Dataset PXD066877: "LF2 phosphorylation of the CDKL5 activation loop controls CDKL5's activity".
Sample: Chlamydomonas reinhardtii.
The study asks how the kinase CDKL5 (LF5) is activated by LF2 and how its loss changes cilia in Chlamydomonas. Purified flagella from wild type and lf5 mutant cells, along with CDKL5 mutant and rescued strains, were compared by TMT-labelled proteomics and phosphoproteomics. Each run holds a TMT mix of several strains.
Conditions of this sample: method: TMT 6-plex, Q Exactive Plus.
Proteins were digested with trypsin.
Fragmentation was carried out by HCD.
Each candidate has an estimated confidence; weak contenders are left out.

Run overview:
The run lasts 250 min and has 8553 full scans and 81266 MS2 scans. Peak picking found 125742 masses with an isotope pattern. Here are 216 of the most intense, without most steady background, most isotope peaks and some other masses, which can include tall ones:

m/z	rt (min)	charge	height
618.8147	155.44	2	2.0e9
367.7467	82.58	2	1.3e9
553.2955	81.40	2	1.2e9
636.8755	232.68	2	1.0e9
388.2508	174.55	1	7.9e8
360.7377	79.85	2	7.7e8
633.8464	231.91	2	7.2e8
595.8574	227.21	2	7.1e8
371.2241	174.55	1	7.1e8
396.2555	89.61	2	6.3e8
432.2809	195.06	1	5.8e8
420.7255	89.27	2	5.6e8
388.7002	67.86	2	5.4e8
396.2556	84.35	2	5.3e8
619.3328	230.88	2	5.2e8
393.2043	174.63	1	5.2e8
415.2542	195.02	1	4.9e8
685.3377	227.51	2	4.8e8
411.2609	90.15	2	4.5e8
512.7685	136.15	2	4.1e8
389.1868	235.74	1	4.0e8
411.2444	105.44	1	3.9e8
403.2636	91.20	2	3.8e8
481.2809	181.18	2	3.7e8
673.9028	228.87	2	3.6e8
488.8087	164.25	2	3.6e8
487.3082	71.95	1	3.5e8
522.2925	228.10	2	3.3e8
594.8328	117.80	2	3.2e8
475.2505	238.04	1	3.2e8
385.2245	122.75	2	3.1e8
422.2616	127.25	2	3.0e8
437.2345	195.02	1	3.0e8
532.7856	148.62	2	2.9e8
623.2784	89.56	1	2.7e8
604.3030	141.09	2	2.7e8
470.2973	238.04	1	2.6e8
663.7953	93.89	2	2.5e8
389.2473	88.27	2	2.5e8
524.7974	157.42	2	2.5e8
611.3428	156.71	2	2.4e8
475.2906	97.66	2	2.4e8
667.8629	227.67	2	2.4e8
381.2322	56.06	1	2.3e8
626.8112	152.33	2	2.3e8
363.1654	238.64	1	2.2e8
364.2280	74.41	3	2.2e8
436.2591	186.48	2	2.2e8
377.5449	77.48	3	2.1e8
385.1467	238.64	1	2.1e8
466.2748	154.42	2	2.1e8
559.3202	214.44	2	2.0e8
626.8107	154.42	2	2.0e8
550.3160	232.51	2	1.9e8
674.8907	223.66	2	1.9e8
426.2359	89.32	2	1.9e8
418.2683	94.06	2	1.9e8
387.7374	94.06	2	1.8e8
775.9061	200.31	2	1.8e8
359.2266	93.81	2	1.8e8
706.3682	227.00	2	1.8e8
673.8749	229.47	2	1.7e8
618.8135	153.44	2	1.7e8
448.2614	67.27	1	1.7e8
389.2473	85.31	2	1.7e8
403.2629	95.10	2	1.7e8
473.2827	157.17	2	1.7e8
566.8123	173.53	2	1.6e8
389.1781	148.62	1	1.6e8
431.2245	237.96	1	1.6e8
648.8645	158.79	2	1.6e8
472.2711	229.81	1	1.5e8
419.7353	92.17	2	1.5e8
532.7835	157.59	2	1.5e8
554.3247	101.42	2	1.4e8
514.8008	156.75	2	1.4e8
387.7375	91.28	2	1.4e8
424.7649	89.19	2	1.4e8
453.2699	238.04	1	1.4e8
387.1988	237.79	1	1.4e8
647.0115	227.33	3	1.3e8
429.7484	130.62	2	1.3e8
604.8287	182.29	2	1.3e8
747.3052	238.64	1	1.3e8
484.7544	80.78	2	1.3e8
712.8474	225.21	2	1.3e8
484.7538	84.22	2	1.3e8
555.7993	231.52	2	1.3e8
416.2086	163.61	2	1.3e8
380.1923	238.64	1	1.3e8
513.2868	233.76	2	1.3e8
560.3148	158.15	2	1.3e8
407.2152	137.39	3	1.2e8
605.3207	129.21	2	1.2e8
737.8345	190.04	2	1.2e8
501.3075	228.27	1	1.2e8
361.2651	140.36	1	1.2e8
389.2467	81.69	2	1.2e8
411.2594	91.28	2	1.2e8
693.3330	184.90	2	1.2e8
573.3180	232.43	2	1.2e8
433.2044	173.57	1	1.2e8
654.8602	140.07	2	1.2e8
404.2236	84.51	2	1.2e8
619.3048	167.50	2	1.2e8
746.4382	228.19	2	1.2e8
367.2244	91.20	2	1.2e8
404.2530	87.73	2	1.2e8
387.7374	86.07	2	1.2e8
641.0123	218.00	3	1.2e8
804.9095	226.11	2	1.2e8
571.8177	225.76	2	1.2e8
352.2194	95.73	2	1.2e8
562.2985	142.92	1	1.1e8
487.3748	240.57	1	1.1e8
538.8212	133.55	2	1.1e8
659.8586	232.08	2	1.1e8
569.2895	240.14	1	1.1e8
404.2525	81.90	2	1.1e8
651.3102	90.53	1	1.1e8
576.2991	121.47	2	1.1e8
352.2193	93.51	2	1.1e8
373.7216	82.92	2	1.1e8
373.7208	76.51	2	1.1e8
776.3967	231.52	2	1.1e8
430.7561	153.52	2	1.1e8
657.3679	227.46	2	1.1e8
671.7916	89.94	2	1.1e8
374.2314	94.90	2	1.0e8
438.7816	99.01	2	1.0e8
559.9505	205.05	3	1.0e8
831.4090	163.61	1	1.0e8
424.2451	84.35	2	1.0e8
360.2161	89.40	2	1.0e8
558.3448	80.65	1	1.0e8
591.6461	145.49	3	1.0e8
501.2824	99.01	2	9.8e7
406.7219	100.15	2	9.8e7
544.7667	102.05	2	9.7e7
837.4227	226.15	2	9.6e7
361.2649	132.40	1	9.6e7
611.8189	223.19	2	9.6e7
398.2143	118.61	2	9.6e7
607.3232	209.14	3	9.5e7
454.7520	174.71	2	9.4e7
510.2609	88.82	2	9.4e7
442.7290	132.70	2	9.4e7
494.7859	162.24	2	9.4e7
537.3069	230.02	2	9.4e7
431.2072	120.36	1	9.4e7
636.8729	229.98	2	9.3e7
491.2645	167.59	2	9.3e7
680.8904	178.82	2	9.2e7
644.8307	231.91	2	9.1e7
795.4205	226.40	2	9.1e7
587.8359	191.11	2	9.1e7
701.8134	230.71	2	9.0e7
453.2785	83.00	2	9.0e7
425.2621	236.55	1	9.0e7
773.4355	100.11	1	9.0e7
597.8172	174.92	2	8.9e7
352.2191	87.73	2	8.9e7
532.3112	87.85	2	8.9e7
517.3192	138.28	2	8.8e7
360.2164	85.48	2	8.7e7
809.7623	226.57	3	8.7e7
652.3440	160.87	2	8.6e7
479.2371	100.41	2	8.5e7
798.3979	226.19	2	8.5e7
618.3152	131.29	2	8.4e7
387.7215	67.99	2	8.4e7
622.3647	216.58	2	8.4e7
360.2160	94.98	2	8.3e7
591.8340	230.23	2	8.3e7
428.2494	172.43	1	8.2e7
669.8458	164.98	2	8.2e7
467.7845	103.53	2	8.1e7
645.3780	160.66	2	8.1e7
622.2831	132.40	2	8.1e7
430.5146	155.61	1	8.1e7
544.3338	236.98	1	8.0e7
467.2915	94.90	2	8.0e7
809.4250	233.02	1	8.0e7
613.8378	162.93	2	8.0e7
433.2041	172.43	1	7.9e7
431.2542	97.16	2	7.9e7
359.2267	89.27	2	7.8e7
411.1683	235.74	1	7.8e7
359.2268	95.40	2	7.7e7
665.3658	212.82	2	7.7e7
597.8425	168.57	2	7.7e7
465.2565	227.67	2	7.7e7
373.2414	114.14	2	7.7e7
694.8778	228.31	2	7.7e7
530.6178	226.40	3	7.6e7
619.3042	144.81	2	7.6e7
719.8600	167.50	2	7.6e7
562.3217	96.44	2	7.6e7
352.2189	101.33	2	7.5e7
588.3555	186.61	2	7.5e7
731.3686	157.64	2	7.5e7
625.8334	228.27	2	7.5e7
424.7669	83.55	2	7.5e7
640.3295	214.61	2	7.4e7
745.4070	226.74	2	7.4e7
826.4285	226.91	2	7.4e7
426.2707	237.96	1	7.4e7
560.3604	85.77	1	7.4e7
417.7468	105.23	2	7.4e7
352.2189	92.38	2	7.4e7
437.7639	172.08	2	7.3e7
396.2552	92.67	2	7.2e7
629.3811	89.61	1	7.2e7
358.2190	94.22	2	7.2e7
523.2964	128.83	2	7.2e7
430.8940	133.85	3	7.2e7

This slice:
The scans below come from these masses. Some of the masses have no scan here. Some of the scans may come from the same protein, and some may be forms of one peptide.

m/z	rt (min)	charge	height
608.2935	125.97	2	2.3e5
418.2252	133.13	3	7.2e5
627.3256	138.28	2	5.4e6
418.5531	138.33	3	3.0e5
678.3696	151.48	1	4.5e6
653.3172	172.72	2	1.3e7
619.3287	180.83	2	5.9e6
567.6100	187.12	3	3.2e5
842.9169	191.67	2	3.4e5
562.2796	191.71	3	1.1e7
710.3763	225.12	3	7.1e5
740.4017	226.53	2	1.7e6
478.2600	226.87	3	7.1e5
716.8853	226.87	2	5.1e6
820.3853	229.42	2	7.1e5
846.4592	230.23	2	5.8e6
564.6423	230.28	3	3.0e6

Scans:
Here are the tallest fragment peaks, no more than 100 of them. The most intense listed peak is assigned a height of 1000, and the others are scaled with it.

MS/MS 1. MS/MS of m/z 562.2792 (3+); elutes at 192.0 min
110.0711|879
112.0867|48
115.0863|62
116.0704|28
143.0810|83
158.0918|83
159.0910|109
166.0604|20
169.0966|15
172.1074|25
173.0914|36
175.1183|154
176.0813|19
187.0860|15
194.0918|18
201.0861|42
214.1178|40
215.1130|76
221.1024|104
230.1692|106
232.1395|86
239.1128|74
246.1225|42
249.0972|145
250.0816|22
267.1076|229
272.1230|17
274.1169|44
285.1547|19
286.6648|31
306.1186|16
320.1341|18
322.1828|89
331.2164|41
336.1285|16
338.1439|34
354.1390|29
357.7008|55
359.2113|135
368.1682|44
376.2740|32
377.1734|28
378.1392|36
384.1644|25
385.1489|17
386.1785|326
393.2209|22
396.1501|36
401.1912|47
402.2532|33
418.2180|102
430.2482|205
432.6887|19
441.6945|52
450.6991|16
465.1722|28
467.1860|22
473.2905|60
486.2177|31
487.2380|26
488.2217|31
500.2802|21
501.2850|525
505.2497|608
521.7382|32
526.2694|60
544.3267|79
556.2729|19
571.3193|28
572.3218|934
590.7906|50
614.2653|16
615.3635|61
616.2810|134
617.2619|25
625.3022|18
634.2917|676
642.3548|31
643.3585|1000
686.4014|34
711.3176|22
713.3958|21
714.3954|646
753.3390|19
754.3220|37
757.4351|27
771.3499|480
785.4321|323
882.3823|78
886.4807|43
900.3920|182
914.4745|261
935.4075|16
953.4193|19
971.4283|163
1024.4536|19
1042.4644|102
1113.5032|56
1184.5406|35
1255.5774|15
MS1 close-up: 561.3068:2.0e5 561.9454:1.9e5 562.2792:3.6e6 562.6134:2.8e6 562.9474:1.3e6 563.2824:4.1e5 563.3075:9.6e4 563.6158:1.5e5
Peptide matches:
  [TMT6plex]-EAAAAAAEHESWGR [99%]
Protein: Flagellar associated protein (CHLRE_14g614850v5, A0A2K3CXH6)
Interpreted peaks: y1 at 175.1183; y2 at 232.1395; y3 at 418.2180; y4 at 505.2497; y5 at 634.2917; y6 at 771.3499; y6²⁺ at 386.1785; y7 at 900.3920; y7²⁺ at 450.6991; y8 at 971.4283; y8²⁺ at 486.2177; y9 at 1042.4644; y9²⁺ at 521.7382; y10 at 1113.5032; y11 at 1184.5406; y12 at 1255.5774; b1 at 359.2113; b2 at 430.2482; b3 at 501.2850; b4 at 572.3218; b5 at 643.3585; b6 at 714.3954; b7 at 785.4321; b8 at 914.4745; b9²⁺ at 526.2694; b10²⁺ at 590.7906; y1-NH3 at 158.0918; y2-NH3 at 215.1130; y3-NH3 at 401.1912; y4-H2O at 487.2380; y4-NH3 at 488.2217; y5-H2O at 616.2810; y5-NH3 at 617.2619; y6-H2O at 753.3390; y6-NH3 at 754.3220; y6-H2O²⁺ at 377.1734; y7-H2O at 882.3823; y7-H2O²⁺ at 441.6945; y8-H2O at 953.4193; y9-H2O at 1024.4536; b11-H2O²⁺ at 625.3022; a1 at 331.2164; a2 at 402.2532; a3 at 473.2905; a4 at 544.3267; a5 at 615.3635; a6 at 686.4014; a7 at 757.4351; a8 at 886.4807; prec-H2O³⁺ at 556.2729; internal AA-CO at 115.0863; internal AA at 143.0810; internal AE-CO at 173.0914; internal AE at 201.0861; internal AAA at 214.1178; internal EH-CO at 239.1128; internal SW-CO at 246.1225; internal EH-H2O at 249.0972; internal EH at 267.1076; internal AAE at 272.1230; internal SW at 274.1169; internal AAAA at 285.1547; internal AEH-H2O at 320.1341; internal HES-H2O at 336.1285; internal AEH at 338.1439; internal HES at 354.1390; internal EHE-H2O at 378.1392; internal EHE at 396.1501; internal AEHE at 467.1860; imm(H) at 110.0711; imm(R-NH3) at 112.0867; imm(W) at 159.0910; cleaved tag at 230.1692

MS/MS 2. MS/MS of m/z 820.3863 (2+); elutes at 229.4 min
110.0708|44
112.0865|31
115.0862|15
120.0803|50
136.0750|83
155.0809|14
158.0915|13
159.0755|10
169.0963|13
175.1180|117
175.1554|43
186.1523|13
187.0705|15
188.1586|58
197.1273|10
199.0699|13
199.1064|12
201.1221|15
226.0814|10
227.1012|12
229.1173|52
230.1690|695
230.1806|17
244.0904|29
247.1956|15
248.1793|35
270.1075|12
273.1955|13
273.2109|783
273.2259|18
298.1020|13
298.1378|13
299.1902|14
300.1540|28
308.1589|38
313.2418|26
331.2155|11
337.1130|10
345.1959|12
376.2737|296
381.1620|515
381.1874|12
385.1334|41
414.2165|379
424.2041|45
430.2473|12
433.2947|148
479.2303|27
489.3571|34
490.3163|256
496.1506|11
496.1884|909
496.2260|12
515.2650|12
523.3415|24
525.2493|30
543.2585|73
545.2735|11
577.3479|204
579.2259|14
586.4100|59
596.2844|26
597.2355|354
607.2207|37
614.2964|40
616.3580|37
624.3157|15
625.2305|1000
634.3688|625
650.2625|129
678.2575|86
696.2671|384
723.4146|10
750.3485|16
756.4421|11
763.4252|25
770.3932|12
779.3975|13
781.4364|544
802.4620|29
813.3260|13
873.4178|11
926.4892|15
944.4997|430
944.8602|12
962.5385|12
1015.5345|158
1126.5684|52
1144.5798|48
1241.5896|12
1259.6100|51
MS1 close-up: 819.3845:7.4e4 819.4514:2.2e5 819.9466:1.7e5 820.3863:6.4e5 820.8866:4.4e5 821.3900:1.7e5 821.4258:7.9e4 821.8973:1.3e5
Peptide matches:
  [TMT6plex]-C[Trioxidation]DEAYFGSGGK[TMT6plex] [90%]
Protein: Flagellar associated protein (CHLRE_14g614850v5, A0A2K3CXH6)
Interpreted peaks: y1 at 376.2737; y2 at 433.2947; y3 at 490.3163; y4 at 577.3479; y5 at 634.3688; y6 at 781.4364; y7 at 944.4997; y8 at 1015.5345; y9 at 1144.5798; y10 at 1259.6100; b1 at 381.1620; b2 at 496.1884; b3 at 625.2305; b4 at 696.2671; y5-H2O at 616.3580; y6-H2O at 763.4252; y7-H2O at 926.4892; y9-H2O at 1126.5684; y10-H2O at 1241.5896; b3-H2O at 607.2207; b4-H2O at 678.2575; a3 at 597.2355; imm(F) at 120.0803; imm(Y) at 136.0750; cleaved tag at 230.1690

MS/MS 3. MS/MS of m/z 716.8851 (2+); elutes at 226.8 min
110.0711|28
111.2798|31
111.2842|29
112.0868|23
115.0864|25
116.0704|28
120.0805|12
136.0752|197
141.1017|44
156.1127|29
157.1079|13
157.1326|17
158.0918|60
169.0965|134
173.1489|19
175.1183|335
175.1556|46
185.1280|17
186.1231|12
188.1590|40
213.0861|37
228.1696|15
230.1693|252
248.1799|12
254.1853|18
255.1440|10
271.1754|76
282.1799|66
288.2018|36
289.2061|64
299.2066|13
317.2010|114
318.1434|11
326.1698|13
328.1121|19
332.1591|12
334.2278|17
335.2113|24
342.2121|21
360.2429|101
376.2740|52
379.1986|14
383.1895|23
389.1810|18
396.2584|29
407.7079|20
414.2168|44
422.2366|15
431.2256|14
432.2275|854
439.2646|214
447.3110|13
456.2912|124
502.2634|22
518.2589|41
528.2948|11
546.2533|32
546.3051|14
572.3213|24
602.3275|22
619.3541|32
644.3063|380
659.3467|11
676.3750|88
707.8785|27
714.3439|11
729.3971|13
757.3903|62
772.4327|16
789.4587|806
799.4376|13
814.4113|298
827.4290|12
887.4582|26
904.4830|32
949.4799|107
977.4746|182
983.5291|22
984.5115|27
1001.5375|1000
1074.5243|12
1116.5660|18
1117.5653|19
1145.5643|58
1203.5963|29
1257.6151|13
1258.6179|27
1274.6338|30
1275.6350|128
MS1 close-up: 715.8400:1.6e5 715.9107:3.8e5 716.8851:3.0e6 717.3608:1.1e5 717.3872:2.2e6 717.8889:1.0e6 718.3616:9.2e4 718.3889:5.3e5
Peptide matches:
  [TMT6plex]-SDPDIGYPAIR [99%]
Protein: Flagellar associated protein (CHLRE_14g614850v5, A0A2K3CXH6)
Interpreted peaks: y1 at 175.1183; y2 at 288.2018; y4 at 456.2912; y5 at 619.3541; y6 at 676.3750; y7 at 789.4587; y8 at 904.4830; y9 at 1001.5375; y10 at 1116.5660; b1 at 317.2010; b2 at 432.2275; b4 at 644.3063; b5 at 757.3903; b6 at 814.4113; b7 at 977.4746; b8 at 1074.5243; b9 at 1145.5643; y1-H2O at 157.1079; y1-NH3 at 158.0918; y2-NH3 at 271.1754; y3-NH3 at 342.2121; y4-NH3 at 439.2646; y5-NH3 at 602.3275; y6-NH3 at 659.3467; y7-NH3 at 772.4327; y8-NH3 at 887.4582; y9-H2O at 983.5291; y9-NH3 at 984.5115; b2-H2O at 414.2168; a1 at 289.2061; a5 at 729.3971; a7 at 949.4799; a9 at 1117.5653; prec-H2O²⁺ at 707.8785; internal PA-CO at 141.1017; internal AI-CO at 157.1326; internal PA at 169.0965; internal AI at 185.1280; internal DP at 213.0861; internal PAI at 282.1799; internal GYP at 318.1434; internal PDI at 326.1698; internal DPD at 328.1121; internal YPA at 332.1591; internal PDIG at 383.1895; internal GYPA at 389.1810; internal IGYP at 431.2256; internal PDIGY at 546.2533; imm(R-NH3) at 112.0868; imm(Y) at 136.0752; cleaved tag at 230.1693

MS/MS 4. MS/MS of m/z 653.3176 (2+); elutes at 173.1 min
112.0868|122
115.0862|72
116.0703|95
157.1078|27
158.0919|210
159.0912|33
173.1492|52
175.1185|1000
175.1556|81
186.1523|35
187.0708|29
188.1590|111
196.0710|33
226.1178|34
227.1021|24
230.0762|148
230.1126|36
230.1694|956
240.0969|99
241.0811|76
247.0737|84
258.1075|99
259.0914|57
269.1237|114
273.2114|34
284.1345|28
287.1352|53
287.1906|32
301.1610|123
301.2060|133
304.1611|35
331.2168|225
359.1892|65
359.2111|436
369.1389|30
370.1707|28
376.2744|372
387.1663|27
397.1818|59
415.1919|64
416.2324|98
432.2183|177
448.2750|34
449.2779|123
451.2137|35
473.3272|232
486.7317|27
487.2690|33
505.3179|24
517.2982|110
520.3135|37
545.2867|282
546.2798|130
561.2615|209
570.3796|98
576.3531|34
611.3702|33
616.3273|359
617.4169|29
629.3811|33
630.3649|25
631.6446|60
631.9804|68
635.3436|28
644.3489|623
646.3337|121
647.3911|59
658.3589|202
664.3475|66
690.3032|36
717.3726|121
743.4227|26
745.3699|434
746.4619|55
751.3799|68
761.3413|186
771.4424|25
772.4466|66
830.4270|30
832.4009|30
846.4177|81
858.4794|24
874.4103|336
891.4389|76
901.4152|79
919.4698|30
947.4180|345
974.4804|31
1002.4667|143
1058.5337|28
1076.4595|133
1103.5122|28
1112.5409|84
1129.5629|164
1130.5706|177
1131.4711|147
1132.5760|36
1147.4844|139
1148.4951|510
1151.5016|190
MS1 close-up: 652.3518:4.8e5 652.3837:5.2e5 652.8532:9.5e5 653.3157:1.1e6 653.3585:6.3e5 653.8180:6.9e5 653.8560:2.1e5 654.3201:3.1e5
Peptide matches:
  [TMT6plex]-EWAEEQER [99%]
Protein: Flagellar associated protein (CHLRE_14g614850v5, A0A2K3CXH6)
Interpreted peaks: y1 at 175.1185; y2 at 304.1611; y3 at 432.2183; y4 at 561.2615; y5 at 690.3032; y6 at 761.3413; y7 at 947.4180; b1 at 359.2111; b2 at 545.2867; b3 at 616.3273; b4 at 745.3699; b5 at 874.4103; b6 at 1002.4667; y1-H2O at 157.1078; y1-NH3 at 158.0919; y2-NH3 at 287.1352; y3-NH3 at 415.1919; a1 at 331.2168; a2 at 517.2982; a4 at 717.3726; a5 at 846.4177; a6 at 974.4804; internal WAE at 387.1663; imm(R-NH3) at 112.0868; imm(W) at 159.0912; cleaved tag at 230.1694

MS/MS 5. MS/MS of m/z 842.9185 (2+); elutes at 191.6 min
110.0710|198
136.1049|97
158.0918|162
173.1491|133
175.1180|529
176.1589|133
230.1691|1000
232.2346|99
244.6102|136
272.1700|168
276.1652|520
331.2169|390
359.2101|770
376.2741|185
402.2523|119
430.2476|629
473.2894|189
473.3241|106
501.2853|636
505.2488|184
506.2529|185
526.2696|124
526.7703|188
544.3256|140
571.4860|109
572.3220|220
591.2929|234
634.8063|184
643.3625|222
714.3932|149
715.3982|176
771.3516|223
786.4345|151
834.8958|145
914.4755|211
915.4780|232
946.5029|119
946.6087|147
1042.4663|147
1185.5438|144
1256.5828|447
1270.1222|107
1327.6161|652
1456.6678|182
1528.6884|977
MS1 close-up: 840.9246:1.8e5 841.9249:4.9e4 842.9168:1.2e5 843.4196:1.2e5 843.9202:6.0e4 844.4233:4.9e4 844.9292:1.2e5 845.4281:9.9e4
The same neutral mass as scan 1, at another charge and at about the same time. Recurring here: scan 1's b5, b6, b8, b9²⁺, y1, y4, y6 and y9.
Peptide matches:
  [TMT6plex]-EAAAAAAEHESWGR [99%]
Protein: Flagellar associated protein (CHLRE_14g614850v5, A0A2K3CXH6)
Interpreted peaks: y1 at 175.1180; y4 at 505.2488; y6 at 771.3516; y9 at 1042.4663; b1 at 359.2101; b2 at 430.2476; b3 at 501.2853; b4 at 572.3220; b5 at 643.3625; b6 at 714.3932; b8 at 914.4755; b9²⁺ at 526.2696; y1-NH3 at 158.0918; a1 at 331.2169; a2 at 402.2523; a3 at 473.2894; a4 at 544.3256; imm(H) at 110.0710; cleaved tag at 230.1691; b8 isotope at 915.4780

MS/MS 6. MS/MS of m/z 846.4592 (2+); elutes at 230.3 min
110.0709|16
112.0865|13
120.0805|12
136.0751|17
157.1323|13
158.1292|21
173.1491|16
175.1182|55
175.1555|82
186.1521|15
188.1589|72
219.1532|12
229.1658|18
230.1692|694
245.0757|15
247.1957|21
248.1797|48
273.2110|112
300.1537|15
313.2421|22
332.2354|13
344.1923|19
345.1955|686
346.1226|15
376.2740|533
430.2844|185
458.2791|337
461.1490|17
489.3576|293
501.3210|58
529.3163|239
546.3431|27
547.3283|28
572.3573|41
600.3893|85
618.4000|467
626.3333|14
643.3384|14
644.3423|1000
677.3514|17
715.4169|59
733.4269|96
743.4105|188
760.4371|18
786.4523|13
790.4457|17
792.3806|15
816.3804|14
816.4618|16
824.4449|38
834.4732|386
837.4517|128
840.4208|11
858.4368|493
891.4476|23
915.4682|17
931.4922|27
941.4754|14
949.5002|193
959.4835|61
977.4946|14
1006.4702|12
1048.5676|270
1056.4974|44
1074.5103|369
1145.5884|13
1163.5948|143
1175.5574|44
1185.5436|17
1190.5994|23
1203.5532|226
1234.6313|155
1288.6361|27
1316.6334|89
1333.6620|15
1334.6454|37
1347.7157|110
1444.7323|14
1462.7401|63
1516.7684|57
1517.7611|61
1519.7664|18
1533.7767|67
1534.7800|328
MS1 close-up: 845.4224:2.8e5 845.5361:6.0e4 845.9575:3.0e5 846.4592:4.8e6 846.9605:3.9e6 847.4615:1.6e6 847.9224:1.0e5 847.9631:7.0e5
Peptide matches:
  [TMT6plex]-DLADVDTDELK[TMT6plex] [99%]
Protein: Flagellar associated protein (CHLRE_14g614850v5, A0A2K3CXH6)
Interpreted peaks: y1 at 376.2740; y2 at 489.3576; y3 at 618.4000; y4 at 733.4269; y5 at 834.4732; y6 at 949.5002; y7 at 1048.5676; y8 at 1163.5948; y9 at 1234.6313; y10 at 1347.7157; b1 at 345.1955; b2 at 458.2791; b3 at 529.3163; b4 at 644.3423; b5 at 743.4105; b6 at 858.4368; b7 at 959.4835; b8 at 1074.5103; b9 at 1203.5532; b10 at 1316.6334; y3-H2O at 600.3893; y4-H2O at 715.4169; y5-H2O at 816.4618; y6-H2O at 931.4922; y8-H2O at 1145.5884; b4-H2O at 626.3333; b6-H2O at 840.4208; b7-H2O at 941.4754; b8-H2O at 1056.4974; b9-H2O at 1185.5436; a2 at 430.2844; a3 at 501.3210; a9 at 1175.5574; a10 at 1288.6361; prec-H2O²⁺ at 837.4517; internal DE at 245.0757; internal LAD at 300.1537; internal TDE at 346.1226; internal DTDE at 461.1490; cleaved tag at 230.1692

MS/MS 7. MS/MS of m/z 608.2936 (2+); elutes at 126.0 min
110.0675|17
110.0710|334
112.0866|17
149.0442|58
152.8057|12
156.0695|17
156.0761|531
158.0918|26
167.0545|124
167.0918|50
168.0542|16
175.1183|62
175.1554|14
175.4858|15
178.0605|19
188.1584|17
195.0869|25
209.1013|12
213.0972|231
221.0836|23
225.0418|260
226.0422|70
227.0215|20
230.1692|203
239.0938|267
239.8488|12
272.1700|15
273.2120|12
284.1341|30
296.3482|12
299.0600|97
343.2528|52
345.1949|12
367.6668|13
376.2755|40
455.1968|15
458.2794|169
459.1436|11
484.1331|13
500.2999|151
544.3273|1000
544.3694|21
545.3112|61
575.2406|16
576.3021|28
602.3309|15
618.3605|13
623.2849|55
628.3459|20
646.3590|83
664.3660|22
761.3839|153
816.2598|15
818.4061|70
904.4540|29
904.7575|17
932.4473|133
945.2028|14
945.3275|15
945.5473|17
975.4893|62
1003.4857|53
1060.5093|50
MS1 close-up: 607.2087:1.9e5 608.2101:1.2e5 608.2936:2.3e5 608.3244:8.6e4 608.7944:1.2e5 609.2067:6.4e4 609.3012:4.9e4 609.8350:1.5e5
Peptide matches:
  [TMT6plex]-LDSTDGNAGH [99%]
Protein: Flagellar associated protein (CHLRE_14g614850v5, A0A2K3CXH6)
Interpreted peaks: y1 at 156.0761; y2 at 213.0972; y3 at 284.1341; y5 at 455.1968; b1 at 343.2528; b2 at 458.2794; b3 at 545.3112; b4 at 646.3590; b5 at 761.3839; b6 at 818.4061; b7 at 932.4473; b8 at 1003.4857; b9 at 1060.5093; y2-H2O at 195.0869; b4-H2O at 628.3459; a4 at 618.3605; a7 at 904.4540; a8 at 975.4893; imm(H) at 110.0710; cleaved tag at 230.1692

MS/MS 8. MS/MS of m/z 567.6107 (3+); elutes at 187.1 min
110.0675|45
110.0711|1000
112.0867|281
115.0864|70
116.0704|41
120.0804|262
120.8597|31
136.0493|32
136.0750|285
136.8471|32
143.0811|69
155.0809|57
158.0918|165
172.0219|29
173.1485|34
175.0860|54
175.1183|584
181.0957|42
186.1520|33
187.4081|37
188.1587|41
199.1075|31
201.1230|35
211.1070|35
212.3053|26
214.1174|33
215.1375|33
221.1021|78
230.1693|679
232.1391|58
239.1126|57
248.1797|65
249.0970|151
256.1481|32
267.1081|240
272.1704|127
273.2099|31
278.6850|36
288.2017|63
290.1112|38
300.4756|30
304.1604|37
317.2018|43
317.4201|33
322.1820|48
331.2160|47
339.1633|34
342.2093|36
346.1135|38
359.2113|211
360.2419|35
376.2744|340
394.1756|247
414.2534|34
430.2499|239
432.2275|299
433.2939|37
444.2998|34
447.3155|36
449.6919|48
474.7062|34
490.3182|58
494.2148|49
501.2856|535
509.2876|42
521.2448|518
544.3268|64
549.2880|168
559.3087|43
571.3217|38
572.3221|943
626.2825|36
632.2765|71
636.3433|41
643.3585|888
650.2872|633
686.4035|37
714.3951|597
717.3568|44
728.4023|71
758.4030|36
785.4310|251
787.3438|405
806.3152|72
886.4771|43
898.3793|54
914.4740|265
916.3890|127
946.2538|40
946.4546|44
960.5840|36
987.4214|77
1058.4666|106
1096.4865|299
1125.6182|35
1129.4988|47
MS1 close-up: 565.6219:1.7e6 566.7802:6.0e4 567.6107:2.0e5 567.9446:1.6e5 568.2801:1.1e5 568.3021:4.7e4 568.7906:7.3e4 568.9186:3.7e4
Relative to scan 5, this peptide measures about 15.99 Da heavier. Shared peaks include that scan's b1, b2, b3, b4, b5, b6, b8 and y1. Shifted by that mass: scan 5's y4 to 521.2448, y6 to 787.3438, y9 to 1058.4666.
Peptide matches:
  [TMT6plex]-EAAAAAAEHESW[Oxidation]GR [75%]
Protein: Flagellar associated protein (CHLRE_14g614850v5, A0A2K3CXH6), if the peptide is right
Interpreted peaks: y1 at 175.1183; y2 at 232.1391; y4 at 521.2448; y5 at 650.2872; y6 at 787.3438; y6²⁺ at 394.1756; y7 at 916.3890; y8 at 987.4214; y8²⁺ at 494.2148; y9 at 1058.4666; y10 at 1129.4988; b1 at 359.2113; b2 at 430.2499; b3 at 501.2856; b4 at 572.3221; b5 at 643.3585; b6 at 714.3951; b7 at 785.4310; b8 at 914.4740; y1-NH3 at 158.0918; y5-H2O at 632.2765; y7-H2O at 898.3793; y7-H2O²⁺ at 449.6919; a1 at 331.2160; a4 at 544.3268; a6 at 686.4035; a8 at 886.4771; internal AA-CO at 115.0864; internal AA at 143.0811; internal AAA at 214.1174; internal EH-CO at 239.1126; internal EH-H2O at 249.0970; internal EH at 267.1081; internal SW[Oxidation] at 290.1112; imm(H) at 110.0711; imm(R-NH3) at 112.0867; cleaved tag at 230.1693

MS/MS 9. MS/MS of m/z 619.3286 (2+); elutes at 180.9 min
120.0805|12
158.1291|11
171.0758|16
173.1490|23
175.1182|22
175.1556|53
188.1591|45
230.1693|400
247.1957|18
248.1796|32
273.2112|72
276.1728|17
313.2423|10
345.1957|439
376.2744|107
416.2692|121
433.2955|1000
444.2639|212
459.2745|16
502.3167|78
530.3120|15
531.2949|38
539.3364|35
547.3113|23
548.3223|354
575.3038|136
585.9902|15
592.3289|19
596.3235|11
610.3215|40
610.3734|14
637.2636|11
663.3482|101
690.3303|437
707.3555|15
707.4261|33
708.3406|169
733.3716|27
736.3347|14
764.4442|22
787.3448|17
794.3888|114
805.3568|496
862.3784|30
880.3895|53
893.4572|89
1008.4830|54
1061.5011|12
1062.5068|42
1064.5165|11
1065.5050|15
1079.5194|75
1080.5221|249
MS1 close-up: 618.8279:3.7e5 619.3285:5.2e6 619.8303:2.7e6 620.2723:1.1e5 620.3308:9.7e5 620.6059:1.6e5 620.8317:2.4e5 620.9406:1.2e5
Peptide matches:
  [TMT6plex]-DVMDN[Deamidated]GK[TMT6plex] [99%]
Protein: Flagellar associated protein (CHLRE_14g614850v5, A0A2K3CXH6)
Interpreted peaks: y1 at 376.2744; y2 at 433.2955; y3 at 548.3223; y4 at 663.3482; y5 at 794.3888; y6 at 893.4572; b1 at 345.1957; b2 at 444.2639; b3 at 575.3038; b4 at 690.3303; b5 at 805.3568; b6 at 862.3784; y3-H2O at 530.3120; y3-NH3 at 531.2949; b5-H2O at 787.3448; a2 at 416.2692; a3 at 547.3113; prec-H2O²⁺ at 610.3215; cleaved tag at 230.1693

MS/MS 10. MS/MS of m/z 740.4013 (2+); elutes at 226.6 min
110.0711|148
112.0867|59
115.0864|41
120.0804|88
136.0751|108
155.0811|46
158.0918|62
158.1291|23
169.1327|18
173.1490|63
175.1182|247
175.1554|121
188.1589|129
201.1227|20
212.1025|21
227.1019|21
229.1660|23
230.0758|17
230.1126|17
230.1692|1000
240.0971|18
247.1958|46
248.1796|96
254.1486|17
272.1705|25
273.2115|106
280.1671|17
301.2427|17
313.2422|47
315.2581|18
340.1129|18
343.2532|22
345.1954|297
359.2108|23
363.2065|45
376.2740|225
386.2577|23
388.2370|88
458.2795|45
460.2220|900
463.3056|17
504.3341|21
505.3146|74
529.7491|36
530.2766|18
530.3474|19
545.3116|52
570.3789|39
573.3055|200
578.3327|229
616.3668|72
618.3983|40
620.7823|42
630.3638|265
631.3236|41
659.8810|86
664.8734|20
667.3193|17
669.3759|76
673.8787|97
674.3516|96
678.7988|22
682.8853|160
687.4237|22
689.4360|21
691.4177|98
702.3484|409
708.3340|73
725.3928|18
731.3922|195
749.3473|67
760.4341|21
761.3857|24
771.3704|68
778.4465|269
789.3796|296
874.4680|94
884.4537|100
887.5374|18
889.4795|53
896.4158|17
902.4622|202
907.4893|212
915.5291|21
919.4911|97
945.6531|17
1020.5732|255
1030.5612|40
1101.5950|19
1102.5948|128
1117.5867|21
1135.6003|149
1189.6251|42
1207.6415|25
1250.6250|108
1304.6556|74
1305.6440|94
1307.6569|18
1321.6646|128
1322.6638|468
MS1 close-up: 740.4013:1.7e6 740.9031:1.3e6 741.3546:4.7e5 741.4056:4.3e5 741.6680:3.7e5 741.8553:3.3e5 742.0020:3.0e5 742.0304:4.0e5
Peptide matches:
  [TMT6plex]-DDIESLK[TMT6plex]SD [99%]
Protein: Flagellar associated protein (CHLRE_14g614850v5, A0A2K3CXH6)
Interpreted peaks: y3 at 578.3327; y4 at 691.4177; y5 at 778.4465; y6 at 907.4893; y7 at 1020.5732; y8 at 1135.6003; b1 at 345.1954; b2 at 460.2220; b3 at 573.3055; b4 at 702.3484; b5 at 789.3796; b6 at 902.4622; b7²⁺ at 630.3638; b8²⁺ at 673.8787; y5-H2O at 760.4341; y6-H2O at 889.4795; y8-H2O at 1117.5867; b5-H2O at 771.3704; b6-H2O at 884.4537; b8-H2O²⁺ at 664.8734; a3 at 545.3116; a4 at 674.3516; a5 at 761.3857; a6 at 874.4680; prec-H2O²⁺ at 731.3922; internal SL at 201.1227; internal ESLK[TMT6plex] at 687.4237; cleaved tag at 230.1692

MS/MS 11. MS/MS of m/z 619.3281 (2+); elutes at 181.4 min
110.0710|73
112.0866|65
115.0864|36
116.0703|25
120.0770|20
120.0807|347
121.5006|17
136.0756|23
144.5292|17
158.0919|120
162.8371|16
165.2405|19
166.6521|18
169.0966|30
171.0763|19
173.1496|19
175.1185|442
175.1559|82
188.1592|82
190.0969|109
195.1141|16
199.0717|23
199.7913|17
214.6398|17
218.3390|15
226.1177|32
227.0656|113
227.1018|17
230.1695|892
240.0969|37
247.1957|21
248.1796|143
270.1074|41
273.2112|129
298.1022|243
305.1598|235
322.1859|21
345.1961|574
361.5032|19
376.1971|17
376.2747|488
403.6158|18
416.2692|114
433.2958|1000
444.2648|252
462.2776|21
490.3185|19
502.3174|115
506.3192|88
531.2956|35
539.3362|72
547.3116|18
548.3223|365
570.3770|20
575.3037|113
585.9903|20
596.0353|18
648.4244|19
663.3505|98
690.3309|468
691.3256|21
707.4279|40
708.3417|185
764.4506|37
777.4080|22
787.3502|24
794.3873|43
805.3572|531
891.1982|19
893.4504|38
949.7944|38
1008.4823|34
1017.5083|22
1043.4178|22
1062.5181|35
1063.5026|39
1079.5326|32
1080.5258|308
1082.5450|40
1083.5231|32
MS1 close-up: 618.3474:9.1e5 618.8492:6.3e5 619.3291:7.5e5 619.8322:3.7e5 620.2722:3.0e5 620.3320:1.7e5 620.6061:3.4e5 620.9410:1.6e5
The same precursor as scan 9. Shared peaks include that scan's b4, b5, y1, y2, y3, y4, y5 and y6.
Peptide matches:
  [TMT6plex]-DVMDN[Deamidated]GK[TMT6plex] [99%]
Protein: Flagellar associated protein (CHLRE_14g614850v5, A0A2K3CXH6)
Interpreted peaks: y1 at 376.2747; y2 at 433.2958; y3 at 548.3223; y4 at 663.3505; y5 at 794.3873; y6 at 893.4504; b1 at 345.1961; b2 at 444.2648; b3 at 575.3037; b4 at 690.3309; b5 at 805.3572; y3-NH3 at 531.2956; b5-H2O at 787.3502; a2 at 416.2692; a3 at 547.3116; cleaved tag at 230.1695

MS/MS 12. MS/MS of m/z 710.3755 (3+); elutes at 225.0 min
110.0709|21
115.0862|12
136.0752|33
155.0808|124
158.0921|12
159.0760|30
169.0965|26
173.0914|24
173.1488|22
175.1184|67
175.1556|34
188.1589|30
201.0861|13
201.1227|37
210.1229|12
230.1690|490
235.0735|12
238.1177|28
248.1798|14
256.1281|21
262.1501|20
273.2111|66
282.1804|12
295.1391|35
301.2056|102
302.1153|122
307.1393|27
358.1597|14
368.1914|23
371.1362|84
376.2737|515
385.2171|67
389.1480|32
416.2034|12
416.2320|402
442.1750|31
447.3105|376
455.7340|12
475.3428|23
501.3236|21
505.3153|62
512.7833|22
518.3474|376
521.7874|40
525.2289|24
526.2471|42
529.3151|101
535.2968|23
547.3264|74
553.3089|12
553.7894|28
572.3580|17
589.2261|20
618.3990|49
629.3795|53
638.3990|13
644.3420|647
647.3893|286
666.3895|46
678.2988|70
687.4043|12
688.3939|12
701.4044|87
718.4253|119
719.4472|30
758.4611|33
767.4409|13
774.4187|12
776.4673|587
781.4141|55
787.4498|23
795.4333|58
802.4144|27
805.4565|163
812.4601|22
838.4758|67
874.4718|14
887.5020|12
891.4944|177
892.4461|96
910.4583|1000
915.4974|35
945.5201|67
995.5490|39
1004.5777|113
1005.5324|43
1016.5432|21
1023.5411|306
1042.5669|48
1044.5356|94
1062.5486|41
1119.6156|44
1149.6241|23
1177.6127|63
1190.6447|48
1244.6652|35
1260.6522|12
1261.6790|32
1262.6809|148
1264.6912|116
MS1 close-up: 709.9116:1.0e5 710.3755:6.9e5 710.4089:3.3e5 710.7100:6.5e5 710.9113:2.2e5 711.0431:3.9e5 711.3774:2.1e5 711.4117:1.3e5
Peptide matches:
  EVRPALEDLPGM[Oxidation]SAEAAK[TMT6plex] [70%]
  EVRPALEDLP[Oxidation]GMSAEAAK[TMT6plex] [25%]
Protein: Flagellar associated protein (CHLRE_14g614850v5, A0A2K3CXH6)
Interpreted peaks for the leading candidate: y1 at 376.2737; y2 at 447.3105; y3 at 518.3474; y4 at 647.3893; y5 at 718.4253; y6 at 805.4565; y9²⁺ at 553.7894; b3 at 385.2171; b5 at 553.3089; b6 at 666.3895; b7 at 795.4333; b8 at 910.4583; b8²⁺ at 455.7340; b9 at 1023.5411; b11 at 1177.6127; y3-NH3 at 501.3236; y4-H2O at 629.3795; y5-NH3 at 701.4044; y6-H2O at 787.4498; y8-CH4SO at 945.5201; y9-CH4SO at 1042.5669; y9-CH4SO²⁺ at 521.7874; b3-NH3 at 368.1914; b5-H2O at 535.2968; b8-H2O at 892.4461; b9-H2O at 1005.5324; b12-CH4SO at 1260.6522; a2 at 201.1227; a6 at 638.3990; a7 at 767.4409; a9 at 995.5490; a11 at 1149.6241; internal PG at 155.0808; internal SA at 159.0760; internal PA at 169.0965; internal AE-CO at 173.0914; internal AE at 201.0861; internal M[Oxidation]S at 235.0735; internal PAL at 282.1804; internal PGM[Oxidation] at 302.1153; internal LED at 358.1597; internal PGM[Oxidation]S at 389.1480; internal PALED at 526.2471; internal PGM[Oxidation]SAE at 589.2261; cleaved tag at 230.1690

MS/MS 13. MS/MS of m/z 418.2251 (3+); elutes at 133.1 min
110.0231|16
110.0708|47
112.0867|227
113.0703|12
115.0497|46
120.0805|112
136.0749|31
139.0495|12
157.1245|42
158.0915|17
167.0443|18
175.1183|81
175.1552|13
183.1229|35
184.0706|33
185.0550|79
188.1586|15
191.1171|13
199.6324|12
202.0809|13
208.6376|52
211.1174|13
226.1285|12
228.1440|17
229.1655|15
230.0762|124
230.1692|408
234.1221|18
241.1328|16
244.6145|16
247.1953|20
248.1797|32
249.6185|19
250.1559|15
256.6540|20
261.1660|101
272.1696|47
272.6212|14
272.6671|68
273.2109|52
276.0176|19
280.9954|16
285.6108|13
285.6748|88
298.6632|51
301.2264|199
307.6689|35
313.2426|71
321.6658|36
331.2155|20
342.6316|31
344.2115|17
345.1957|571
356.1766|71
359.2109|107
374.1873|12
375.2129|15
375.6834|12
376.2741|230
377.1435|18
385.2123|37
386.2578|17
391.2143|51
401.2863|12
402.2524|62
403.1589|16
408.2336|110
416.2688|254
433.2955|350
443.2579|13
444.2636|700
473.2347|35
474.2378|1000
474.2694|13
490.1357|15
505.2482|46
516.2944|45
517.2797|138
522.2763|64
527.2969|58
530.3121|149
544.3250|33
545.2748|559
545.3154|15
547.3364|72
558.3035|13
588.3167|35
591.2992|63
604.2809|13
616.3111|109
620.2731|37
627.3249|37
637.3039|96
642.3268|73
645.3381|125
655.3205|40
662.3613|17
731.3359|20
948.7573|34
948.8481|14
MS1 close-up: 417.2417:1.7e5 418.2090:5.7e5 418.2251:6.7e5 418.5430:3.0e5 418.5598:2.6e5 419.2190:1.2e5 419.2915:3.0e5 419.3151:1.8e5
Compared with scan 9, this peptide measures about 15.01 Da heavier. Shared peaks include that scan's b1, b2, y1 and y2.
Peptide matches:
  [TMT6plex]-DVM[Oxidation]DNGK[TMT6plex] [99%]
Protein: Flagellar associated protein (CHLRE_14g614850v5, A0A2K3CXH6)
Interpreted peaks: y1 at 376.2741; y2 at 433.2955; y3 at 547.3364; y4 at 662.3613; b1 at 345.1957; b2 at 444.2636; b3 at 591.2992; y2-NH3²⁺ at 208.6376; y3-NH3 at 530.3121; y4-NH3 at 645.3381; b3-CH4SO at 527.2969; b4-CH4SO at 642.3268; a2 at 416.2688; cleaved tag at 230.1692

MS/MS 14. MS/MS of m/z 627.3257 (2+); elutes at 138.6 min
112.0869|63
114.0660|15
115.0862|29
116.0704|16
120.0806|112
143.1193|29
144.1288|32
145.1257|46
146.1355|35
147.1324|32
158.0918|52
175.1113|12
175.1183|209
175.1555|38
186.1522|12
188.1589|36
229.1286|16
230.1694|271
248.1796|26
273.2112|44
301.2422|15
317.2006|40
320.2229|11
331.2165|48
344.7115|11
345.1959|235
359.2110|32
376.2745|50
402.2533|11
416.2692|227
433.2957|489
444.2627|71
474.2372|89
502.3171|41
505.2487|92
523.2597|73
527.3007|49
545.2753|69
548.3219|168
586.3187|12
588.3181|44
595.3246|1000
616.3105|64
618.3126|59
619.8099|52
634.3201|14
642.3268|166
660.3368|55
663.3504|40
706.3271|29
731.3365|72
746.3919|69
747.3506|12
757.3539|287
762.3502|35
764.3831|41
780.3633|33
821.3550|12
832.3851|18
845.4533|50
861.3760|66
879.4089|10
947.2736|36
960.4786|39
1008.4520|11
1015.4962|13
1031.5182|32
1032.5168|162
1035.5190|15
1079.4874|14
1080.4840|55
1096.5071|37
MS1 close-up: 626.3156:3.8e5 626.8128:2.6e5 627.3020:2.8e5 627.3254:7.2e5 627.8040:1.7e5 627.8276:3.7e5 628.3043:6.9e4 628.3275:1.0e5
Compared with scan 13, this peptide measures about 0.98 Da heavier. Shared peaks include scan 13's b1, b2, y1 and y2. Moved by the same mass: that scan's y3 to 548.3219, y4 to 663.3504.
Peptide matches:
  [TMT6plex]-DVM[Oxidation]DN[Deamidated]GK[TMT6plex] [99%]
Protein: Flagellar associated protein (CHLRE_14g614850v5, A0A2K3CXH6)
Interpreted peaks: y1 at 376.2745; y2 at 433.2957; y3 at 548.3219; y4 at 663.3504; b1 at 345.1959; b2 at 444.2627; b4 at 706.3271; b5 at 821.3550; y6-CH4SO at 845.4533; b3-CH4SO at 527.3007; b4-CH4SO at 642.3268; b5-CH4SO at 757.3539; a1 at 317.2006; a2 at 416.2692; prec-CH4SO²⁺ at 595.3246; prec-H2O²⁺ at 618.3126; cleaved tag at 230.1694

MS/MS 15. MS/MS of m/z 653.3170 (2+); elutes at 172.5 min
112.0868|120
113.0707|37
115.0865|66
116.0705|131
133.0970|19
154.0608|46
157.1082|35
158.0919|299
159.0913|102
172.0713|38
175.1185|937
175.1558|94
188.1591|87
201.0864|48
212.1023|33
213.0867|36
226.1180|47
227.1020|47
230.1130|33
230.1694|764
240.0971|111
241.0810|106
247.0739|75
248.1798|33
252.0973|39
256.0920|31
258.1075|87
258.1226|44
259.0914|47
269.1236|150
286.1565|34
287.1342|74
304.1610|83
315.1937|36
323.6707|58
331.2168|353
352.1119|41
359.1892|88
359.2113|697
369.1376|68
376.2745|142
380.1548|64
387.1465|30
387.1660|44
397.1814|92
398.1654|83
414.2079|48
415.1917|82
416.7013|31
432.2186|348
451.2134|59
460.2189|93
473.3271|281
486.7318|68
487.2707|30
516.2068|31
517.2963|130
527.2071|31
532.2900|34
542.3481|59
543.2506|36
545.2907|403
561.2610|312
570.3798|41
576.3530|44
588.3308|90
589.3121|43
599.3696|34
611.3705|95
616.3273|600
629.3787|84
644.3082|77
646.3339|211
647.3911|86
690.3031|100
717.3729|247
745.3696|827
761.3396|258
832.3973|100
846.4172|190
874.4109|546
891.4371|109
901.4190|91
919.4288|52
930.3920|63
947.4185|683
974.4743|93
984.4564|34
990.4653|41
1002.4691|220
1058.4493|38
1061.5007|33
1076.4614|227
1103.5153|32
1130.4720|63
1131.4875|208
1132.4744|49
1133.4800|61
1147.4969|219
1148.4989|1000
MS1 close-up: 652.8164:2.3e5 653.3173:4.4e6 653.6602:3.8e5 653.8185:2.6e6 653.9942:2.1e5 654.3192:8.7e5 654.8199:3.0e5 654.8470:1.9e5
Same precursor as scan 4. The peaks in common include scan 4's b6, y1, y2, y3, y4, y5, y6 and y7.
Peptide matches:
  [TMT6plex]-EWAEEQER [99%]
Protein: Flagellar associated protein (CHLRE_14g614850v5, A0A2K3CXH6)
Interpreted peaks: y1 at 175.1185; y2 at 304.1610; y3 at 432.2186; y4 at 561.2610; y5 at 690.3031; y6 at 761.3396; y7 at 947.4185; b1 at 359.2113; b2 at 545.2907; b3 at 616.3273; b4 at 745.3696; b5 at 874.4109; b6 at 1002.4691; y1-H2O at 157.1082; y1-NH3 at 158.0919; y2-NH3 at 287.1342; y3-H2O at 414.2079; y3-NH3 at 415.1917; y4-H2O at 543.2506; y7-NH3 at 930.3920; b6-H2O at 984.4564; a1 at 331.2168; a2 at 517.2963; a3 at 588.3308; a4 at 717.3729; a5 at 846.4172; a6 at 974.4743; prec-H2O²⁺ at 644.3082; internal AE at 201.0864; internal EQ-CO at 230.1130; internal EQ-H2O at 240.0971; internal EE-H2O at 241.0810; internal EQ at 258.1075; internal WA at 258.1226; internal EE at 259.0914; internal EEQ-H2O at 369.1376; internal EEQ at 387.1465; internal WAE at 387.1660; internal WAEE at 516.2068; imm(R-NH3) at 112.0868; imm(W) at 159.0913; cleaved tag at 230.1694

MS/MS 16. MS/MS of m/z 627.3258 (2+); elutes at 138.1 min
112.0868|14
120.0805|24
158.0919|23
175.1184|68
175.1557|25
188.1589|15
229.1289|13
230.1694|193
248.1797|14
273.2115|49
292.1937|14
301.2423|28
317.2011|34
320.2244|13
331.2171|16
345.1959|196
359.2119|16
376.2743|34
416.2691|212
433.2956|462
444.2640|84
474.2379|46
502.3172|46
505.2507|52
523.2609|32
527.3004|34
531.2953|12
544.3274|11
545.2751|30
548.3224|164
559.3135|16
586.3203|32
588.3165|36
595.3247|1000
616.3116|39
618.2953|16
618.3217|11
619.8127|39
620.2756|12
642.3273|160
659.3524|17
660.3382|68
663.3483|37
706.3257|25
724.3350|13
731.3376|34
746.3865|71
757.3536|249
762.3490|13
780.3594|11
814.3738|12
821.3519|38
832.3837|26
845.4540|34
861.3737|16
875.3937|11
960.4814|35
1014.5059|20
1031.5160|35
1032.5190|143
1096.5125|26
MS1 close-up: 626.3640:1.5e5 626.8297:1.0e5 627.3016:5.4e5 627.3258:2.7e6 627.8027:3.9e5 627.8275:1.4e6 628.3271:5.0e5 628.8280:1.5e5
The same precursor as scan 14. The peaks in common include scan 14's b1, b2, b4, b5, y1, y2, y3 and y4.
Peptide matches:
  [TMT6plex]-DVM[Oxidation]DN[Deamidated]GK[TMT6plex] [99%]
Protein: Flagellar associated protein (CHLRE_14g614850v5, A0A2K3CXH6)
Interpreted peaks: y1 at 376.2743; y2 at 433.2956; y3 at 548.3224; y4 at 663.3483; b1 at 345.1959; b2 at 444.2640; b4 at 706.3257; b5 at 821.3519; y3-NH3 at 531.2953; y5-CH4SO at 746.3865; y6-CH4SO at 845.4540; b3-CH4SO at 527.3004; b4-CH4SO at 642.3273; b5-CH4SO at 757.3536; b6-CH4SO at 814.3738; a1 at 317.2011; a2 at 416.2691; prec-CH4SO²⁺ at 595.3247; prec-H2O²⁺ at 618.3217; cleaved tag at 230.1694

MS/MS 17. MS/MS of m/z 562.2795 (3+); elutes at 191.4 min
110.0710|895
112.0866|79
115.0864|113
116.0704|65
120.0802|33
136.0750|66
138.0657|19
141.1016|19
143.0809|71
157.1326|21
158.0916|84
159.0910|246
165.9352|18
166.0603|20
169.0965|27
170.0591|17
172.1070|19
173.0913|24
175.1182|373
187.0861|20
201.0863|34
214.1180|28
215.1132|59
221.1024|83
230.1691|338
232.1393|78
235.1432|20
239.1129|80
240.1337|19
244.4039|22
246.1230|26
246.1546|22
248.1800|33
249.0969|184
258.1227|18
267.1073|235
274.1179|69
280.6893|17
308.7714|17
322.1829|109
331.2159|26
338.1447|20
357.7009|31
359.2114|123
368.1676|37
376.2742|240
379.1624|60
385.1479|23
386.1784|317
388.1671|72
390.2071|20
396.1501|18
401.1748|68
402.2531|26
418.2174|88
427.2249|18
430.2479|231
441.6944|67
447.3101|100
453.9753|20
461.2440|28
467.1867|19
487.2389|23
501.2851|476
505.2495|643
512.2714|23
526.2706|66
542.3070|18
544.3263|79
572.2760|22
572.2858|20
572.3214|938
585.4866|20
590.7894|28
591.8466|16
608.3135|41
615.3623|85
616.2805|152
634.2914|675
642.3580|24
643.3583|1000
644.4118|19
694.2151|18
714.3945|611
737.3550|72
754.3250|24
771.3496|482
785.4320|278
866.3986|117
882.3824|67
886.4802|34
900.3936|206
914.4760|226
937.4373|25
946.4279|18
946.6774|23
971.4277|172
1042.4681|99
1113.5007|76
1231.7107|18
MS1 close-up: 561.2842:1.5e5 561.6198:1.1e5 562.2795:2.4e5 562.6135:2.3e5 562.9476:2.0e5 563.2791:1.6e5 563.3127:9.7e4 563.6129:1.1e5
The same precursor as scan 1. Shared peaks include that scan's y4, y5, y6, y6²⁺, y7, y8, y9 and y10.
Peptide matches:
  [TMT6plex]-EAAAAAAEHESWGR [99%]
Protein: Flagellar associated protein (CHLRE_14g614850v5, A0A2K3CXH6)
Interpreted peaks: y1 at 175.1182; y2 at 232.1393; y3 at 418.2174; y4 at 505.2495; y5 at 634.2914; y6 at 771.3496; y6²⁺ at 386.1784; y7 at 900.3936; y8 at 971.4277; y9 at 1042.4681; y10 at 1113.5007; b1 at 359.2114; b2 at 430.2479; b3 at 501.2851; b4 at 572.3214; b5 at 643.3583; b6 at 714.3945; b7 at 785.4320; b8 at 914.4760; b9²⁺ at 526.2706; b10²⁺ at 590.7894; y1-NH3 at 158.0916; y2-NH3 at 215.1132; y4-H2O at 487.2389; y5-H2O at 616.2805; y6-NH3 at 754.3250; y7-H2O at 882.3824; y7-H2O²⁺ at 441.6944; a1 at 331.2159; a2 at 402.2531; a4 at 544.3263; a5 at 615.3623; a8 at 886.4802; internal AA-CO at 115.0864; internal AA at 143.0809; internal AE-CO at 173.0913; internal AE at 201.0863; internal AAA at 214.1180; internal EH-CO at 239.1129; internal SW-CO at 246.1230; internal EH-H2O at 249.0969; internal EH at 267.1073; internal SW at 274.1179; internal AEH at 338.1447; internal EHE at 396.1501; internal AEHE at 467.1867; imm(H) at 110.0710; imm(R-NH3) at 112.0866; imm(W) at 159.0910; cleaved tag at 230.1691

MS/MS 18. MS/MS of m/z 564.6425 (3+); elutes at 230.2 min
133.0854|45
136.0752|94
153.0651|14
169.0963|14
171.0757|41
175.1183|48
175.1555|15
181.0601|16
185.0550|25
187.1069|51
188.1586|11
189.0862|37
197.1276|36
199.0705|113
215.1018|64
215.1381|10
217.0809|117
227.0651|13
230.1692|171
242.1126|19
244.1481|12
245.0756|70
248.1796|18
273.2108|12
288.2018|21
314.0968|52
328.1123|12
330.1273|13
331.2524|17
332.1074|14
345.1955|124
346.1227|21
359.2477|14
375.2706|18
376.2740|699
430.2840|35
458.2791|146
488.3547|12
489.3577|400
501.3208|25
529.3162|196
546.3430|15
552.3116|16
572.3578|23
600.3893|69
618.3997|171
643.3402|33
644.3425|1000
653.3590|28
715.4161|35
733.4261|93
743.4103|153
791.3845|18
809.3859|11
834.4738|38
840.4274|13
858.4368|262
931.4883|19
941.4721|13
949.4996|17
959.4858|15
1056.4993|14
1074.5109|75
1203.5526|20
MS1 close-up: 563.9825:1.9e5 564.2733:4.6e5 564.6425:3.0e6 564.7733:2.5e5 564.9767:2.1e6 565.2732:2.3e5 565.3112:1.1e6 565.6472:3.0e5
The same neutral mass as scan 6, at another charge and at about the same time. Shared peaks include scan 6's b8, b9, y1, y2, y3, y4, y5 and y6.
Peptide matches:
  [TMT6plex]-DLADVDTDELK[TMT6plex] [99%]
Protein: Flagellar associated protein (CHLRE_14g614850v5, A0A2K3CXH6)
Interpreted peaks: y1 at 376.2740; y2 at 489.3577; y3 at 618.3997; y4 at 733.4261; y5 at 834.4738; y6 at 949.4996; b1 at 345.1955; b2 at 458.2791; b3 at 529.3162; b4 at 644.3425; b5 at 743.4103; b6 at 858.4368; b7 at 959.4858; b8 at 1074.5109; b9 at 1203.5526; y1-NH3 at 359.2477; y3-H2O at 600.3893; y4-H2O at 715.4161; y6-H2O at 931.4883; b6-H2O at 840.4274; b7-H2O at 941.4721; b8-H2O at 1056.4993; a2 at 430.2840; a3 at 501.3208; internal DV-CO at 187.1069; internal DT-CO at 189.0862; internal DT-H2O at 199.0705; internal DV at 215.1018; internal DT at 217.0809; internal DE-H2O at 227.0651; internal DE at 245.0756; internal DTD-H2O at 314.0968; internal TDE-H2O at 328.1123; internal DVD at 330.1273; internal DTD at 332.1074; internal TDE at 346.1227; cleaved tag at 230.1692

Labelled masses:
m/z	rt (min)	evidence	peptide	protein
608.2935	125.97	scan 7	[TMT6plex]-LDSTDGNAGH	Flagellar associated protein (A0A2K3CXH6)
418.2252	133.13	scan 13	[TMT6plex]-DVM[Oxidation]DNGK[TMT6plex]	Flagellar associated protein (A0A2K3CXH6)
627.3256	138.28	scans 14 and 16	[TMT6plex]-DVM[Oxidation]DN[Deamidated]GK[TMT6plex]	Flagellar associated protein (A0A2K3CXH6)
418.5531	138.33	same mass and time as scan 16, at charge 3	[TMT6plex]-DVM[Oxidation]DN[Deamidated]GK[TMT6plex]	Flagellar associated protein (A0A2K3CXH6)
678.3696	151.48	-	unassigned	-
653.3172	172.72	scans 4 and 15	[TMT6plex]-EWAEEQER	Flagellar associated protein (A0A2K3CXH6)
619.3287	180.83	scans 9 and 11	[TMT6plex]-DVMDN[Deamidated]GK[TMT6plex]	Flagellar associated protein (A0A2K3CXH6)
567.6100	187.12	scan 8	[TMT6plex]-EAAAAAAEHESW[Oxidation]GR (uncertain)	Flagellar associated protein (A0A2K3CXH6), if the peptide is right
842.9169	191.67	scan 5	[TMT6plex]-EAAAAAAEHESWGR	Flagellar associated protein (A0A2K3CXH6)
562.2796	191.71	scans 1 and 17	[TMT6plex]-EAAAAAAEHESWGR	Flagellar associated protein (A0A2K3CXH6)
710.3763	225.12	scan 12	EVRPALEDLPGM[Oxidation]SAEAAK[TMT6plex] (site uncertain)	Flagellar associated protein (A0A2K3CXH6)
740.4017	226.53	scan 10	[TMT6plex]-DDIESLK[TMT6plex]SD	Flagellar associated protein (A0A2K3CXH6)
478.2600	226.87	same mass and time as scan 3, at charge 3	[TMT6plex]-SDPDIGYPAIR	Flagellar associated protein (A0A2K3CXH6)
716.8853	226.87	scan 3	[TMT6plex]-SDPDIGYPAIR	Flagellar associated protein (A0A2K3CXH6)
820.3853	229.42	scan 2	[TMT6plex]-C[Trioxidation]DEAYFGSGGK[TMT6plex]	Flagellar associated protein (A0A2K3CXH6)
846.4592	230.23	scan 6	[TMT6plex]-DLADVDTDELK[TMT6plex]	Flagellar associated protein (A0A2K3CXH6)
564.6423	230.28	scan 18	[TMT6plex]-DLADVDTDELK[TMT6plex]	Flagellar associated protein (A0A2K3CXH6)

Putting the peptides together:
- Scans 1, 2, 3, 4, 5, 6, 7, 9, 10, 11, 12, 13, 14, 15, 16, 17 and 18: 9 peptides of Flagellar associated protein (CHLRE_14g614850v5, A0A2K3CXH6). These scans cover residues 1442-1451, 1552-1559, 1668-1685, 1762-1768, 1793-1810, 1829-1839, 1956-1969 and 2004-2014 of its 2057 residues. Scan 8 may belong here too.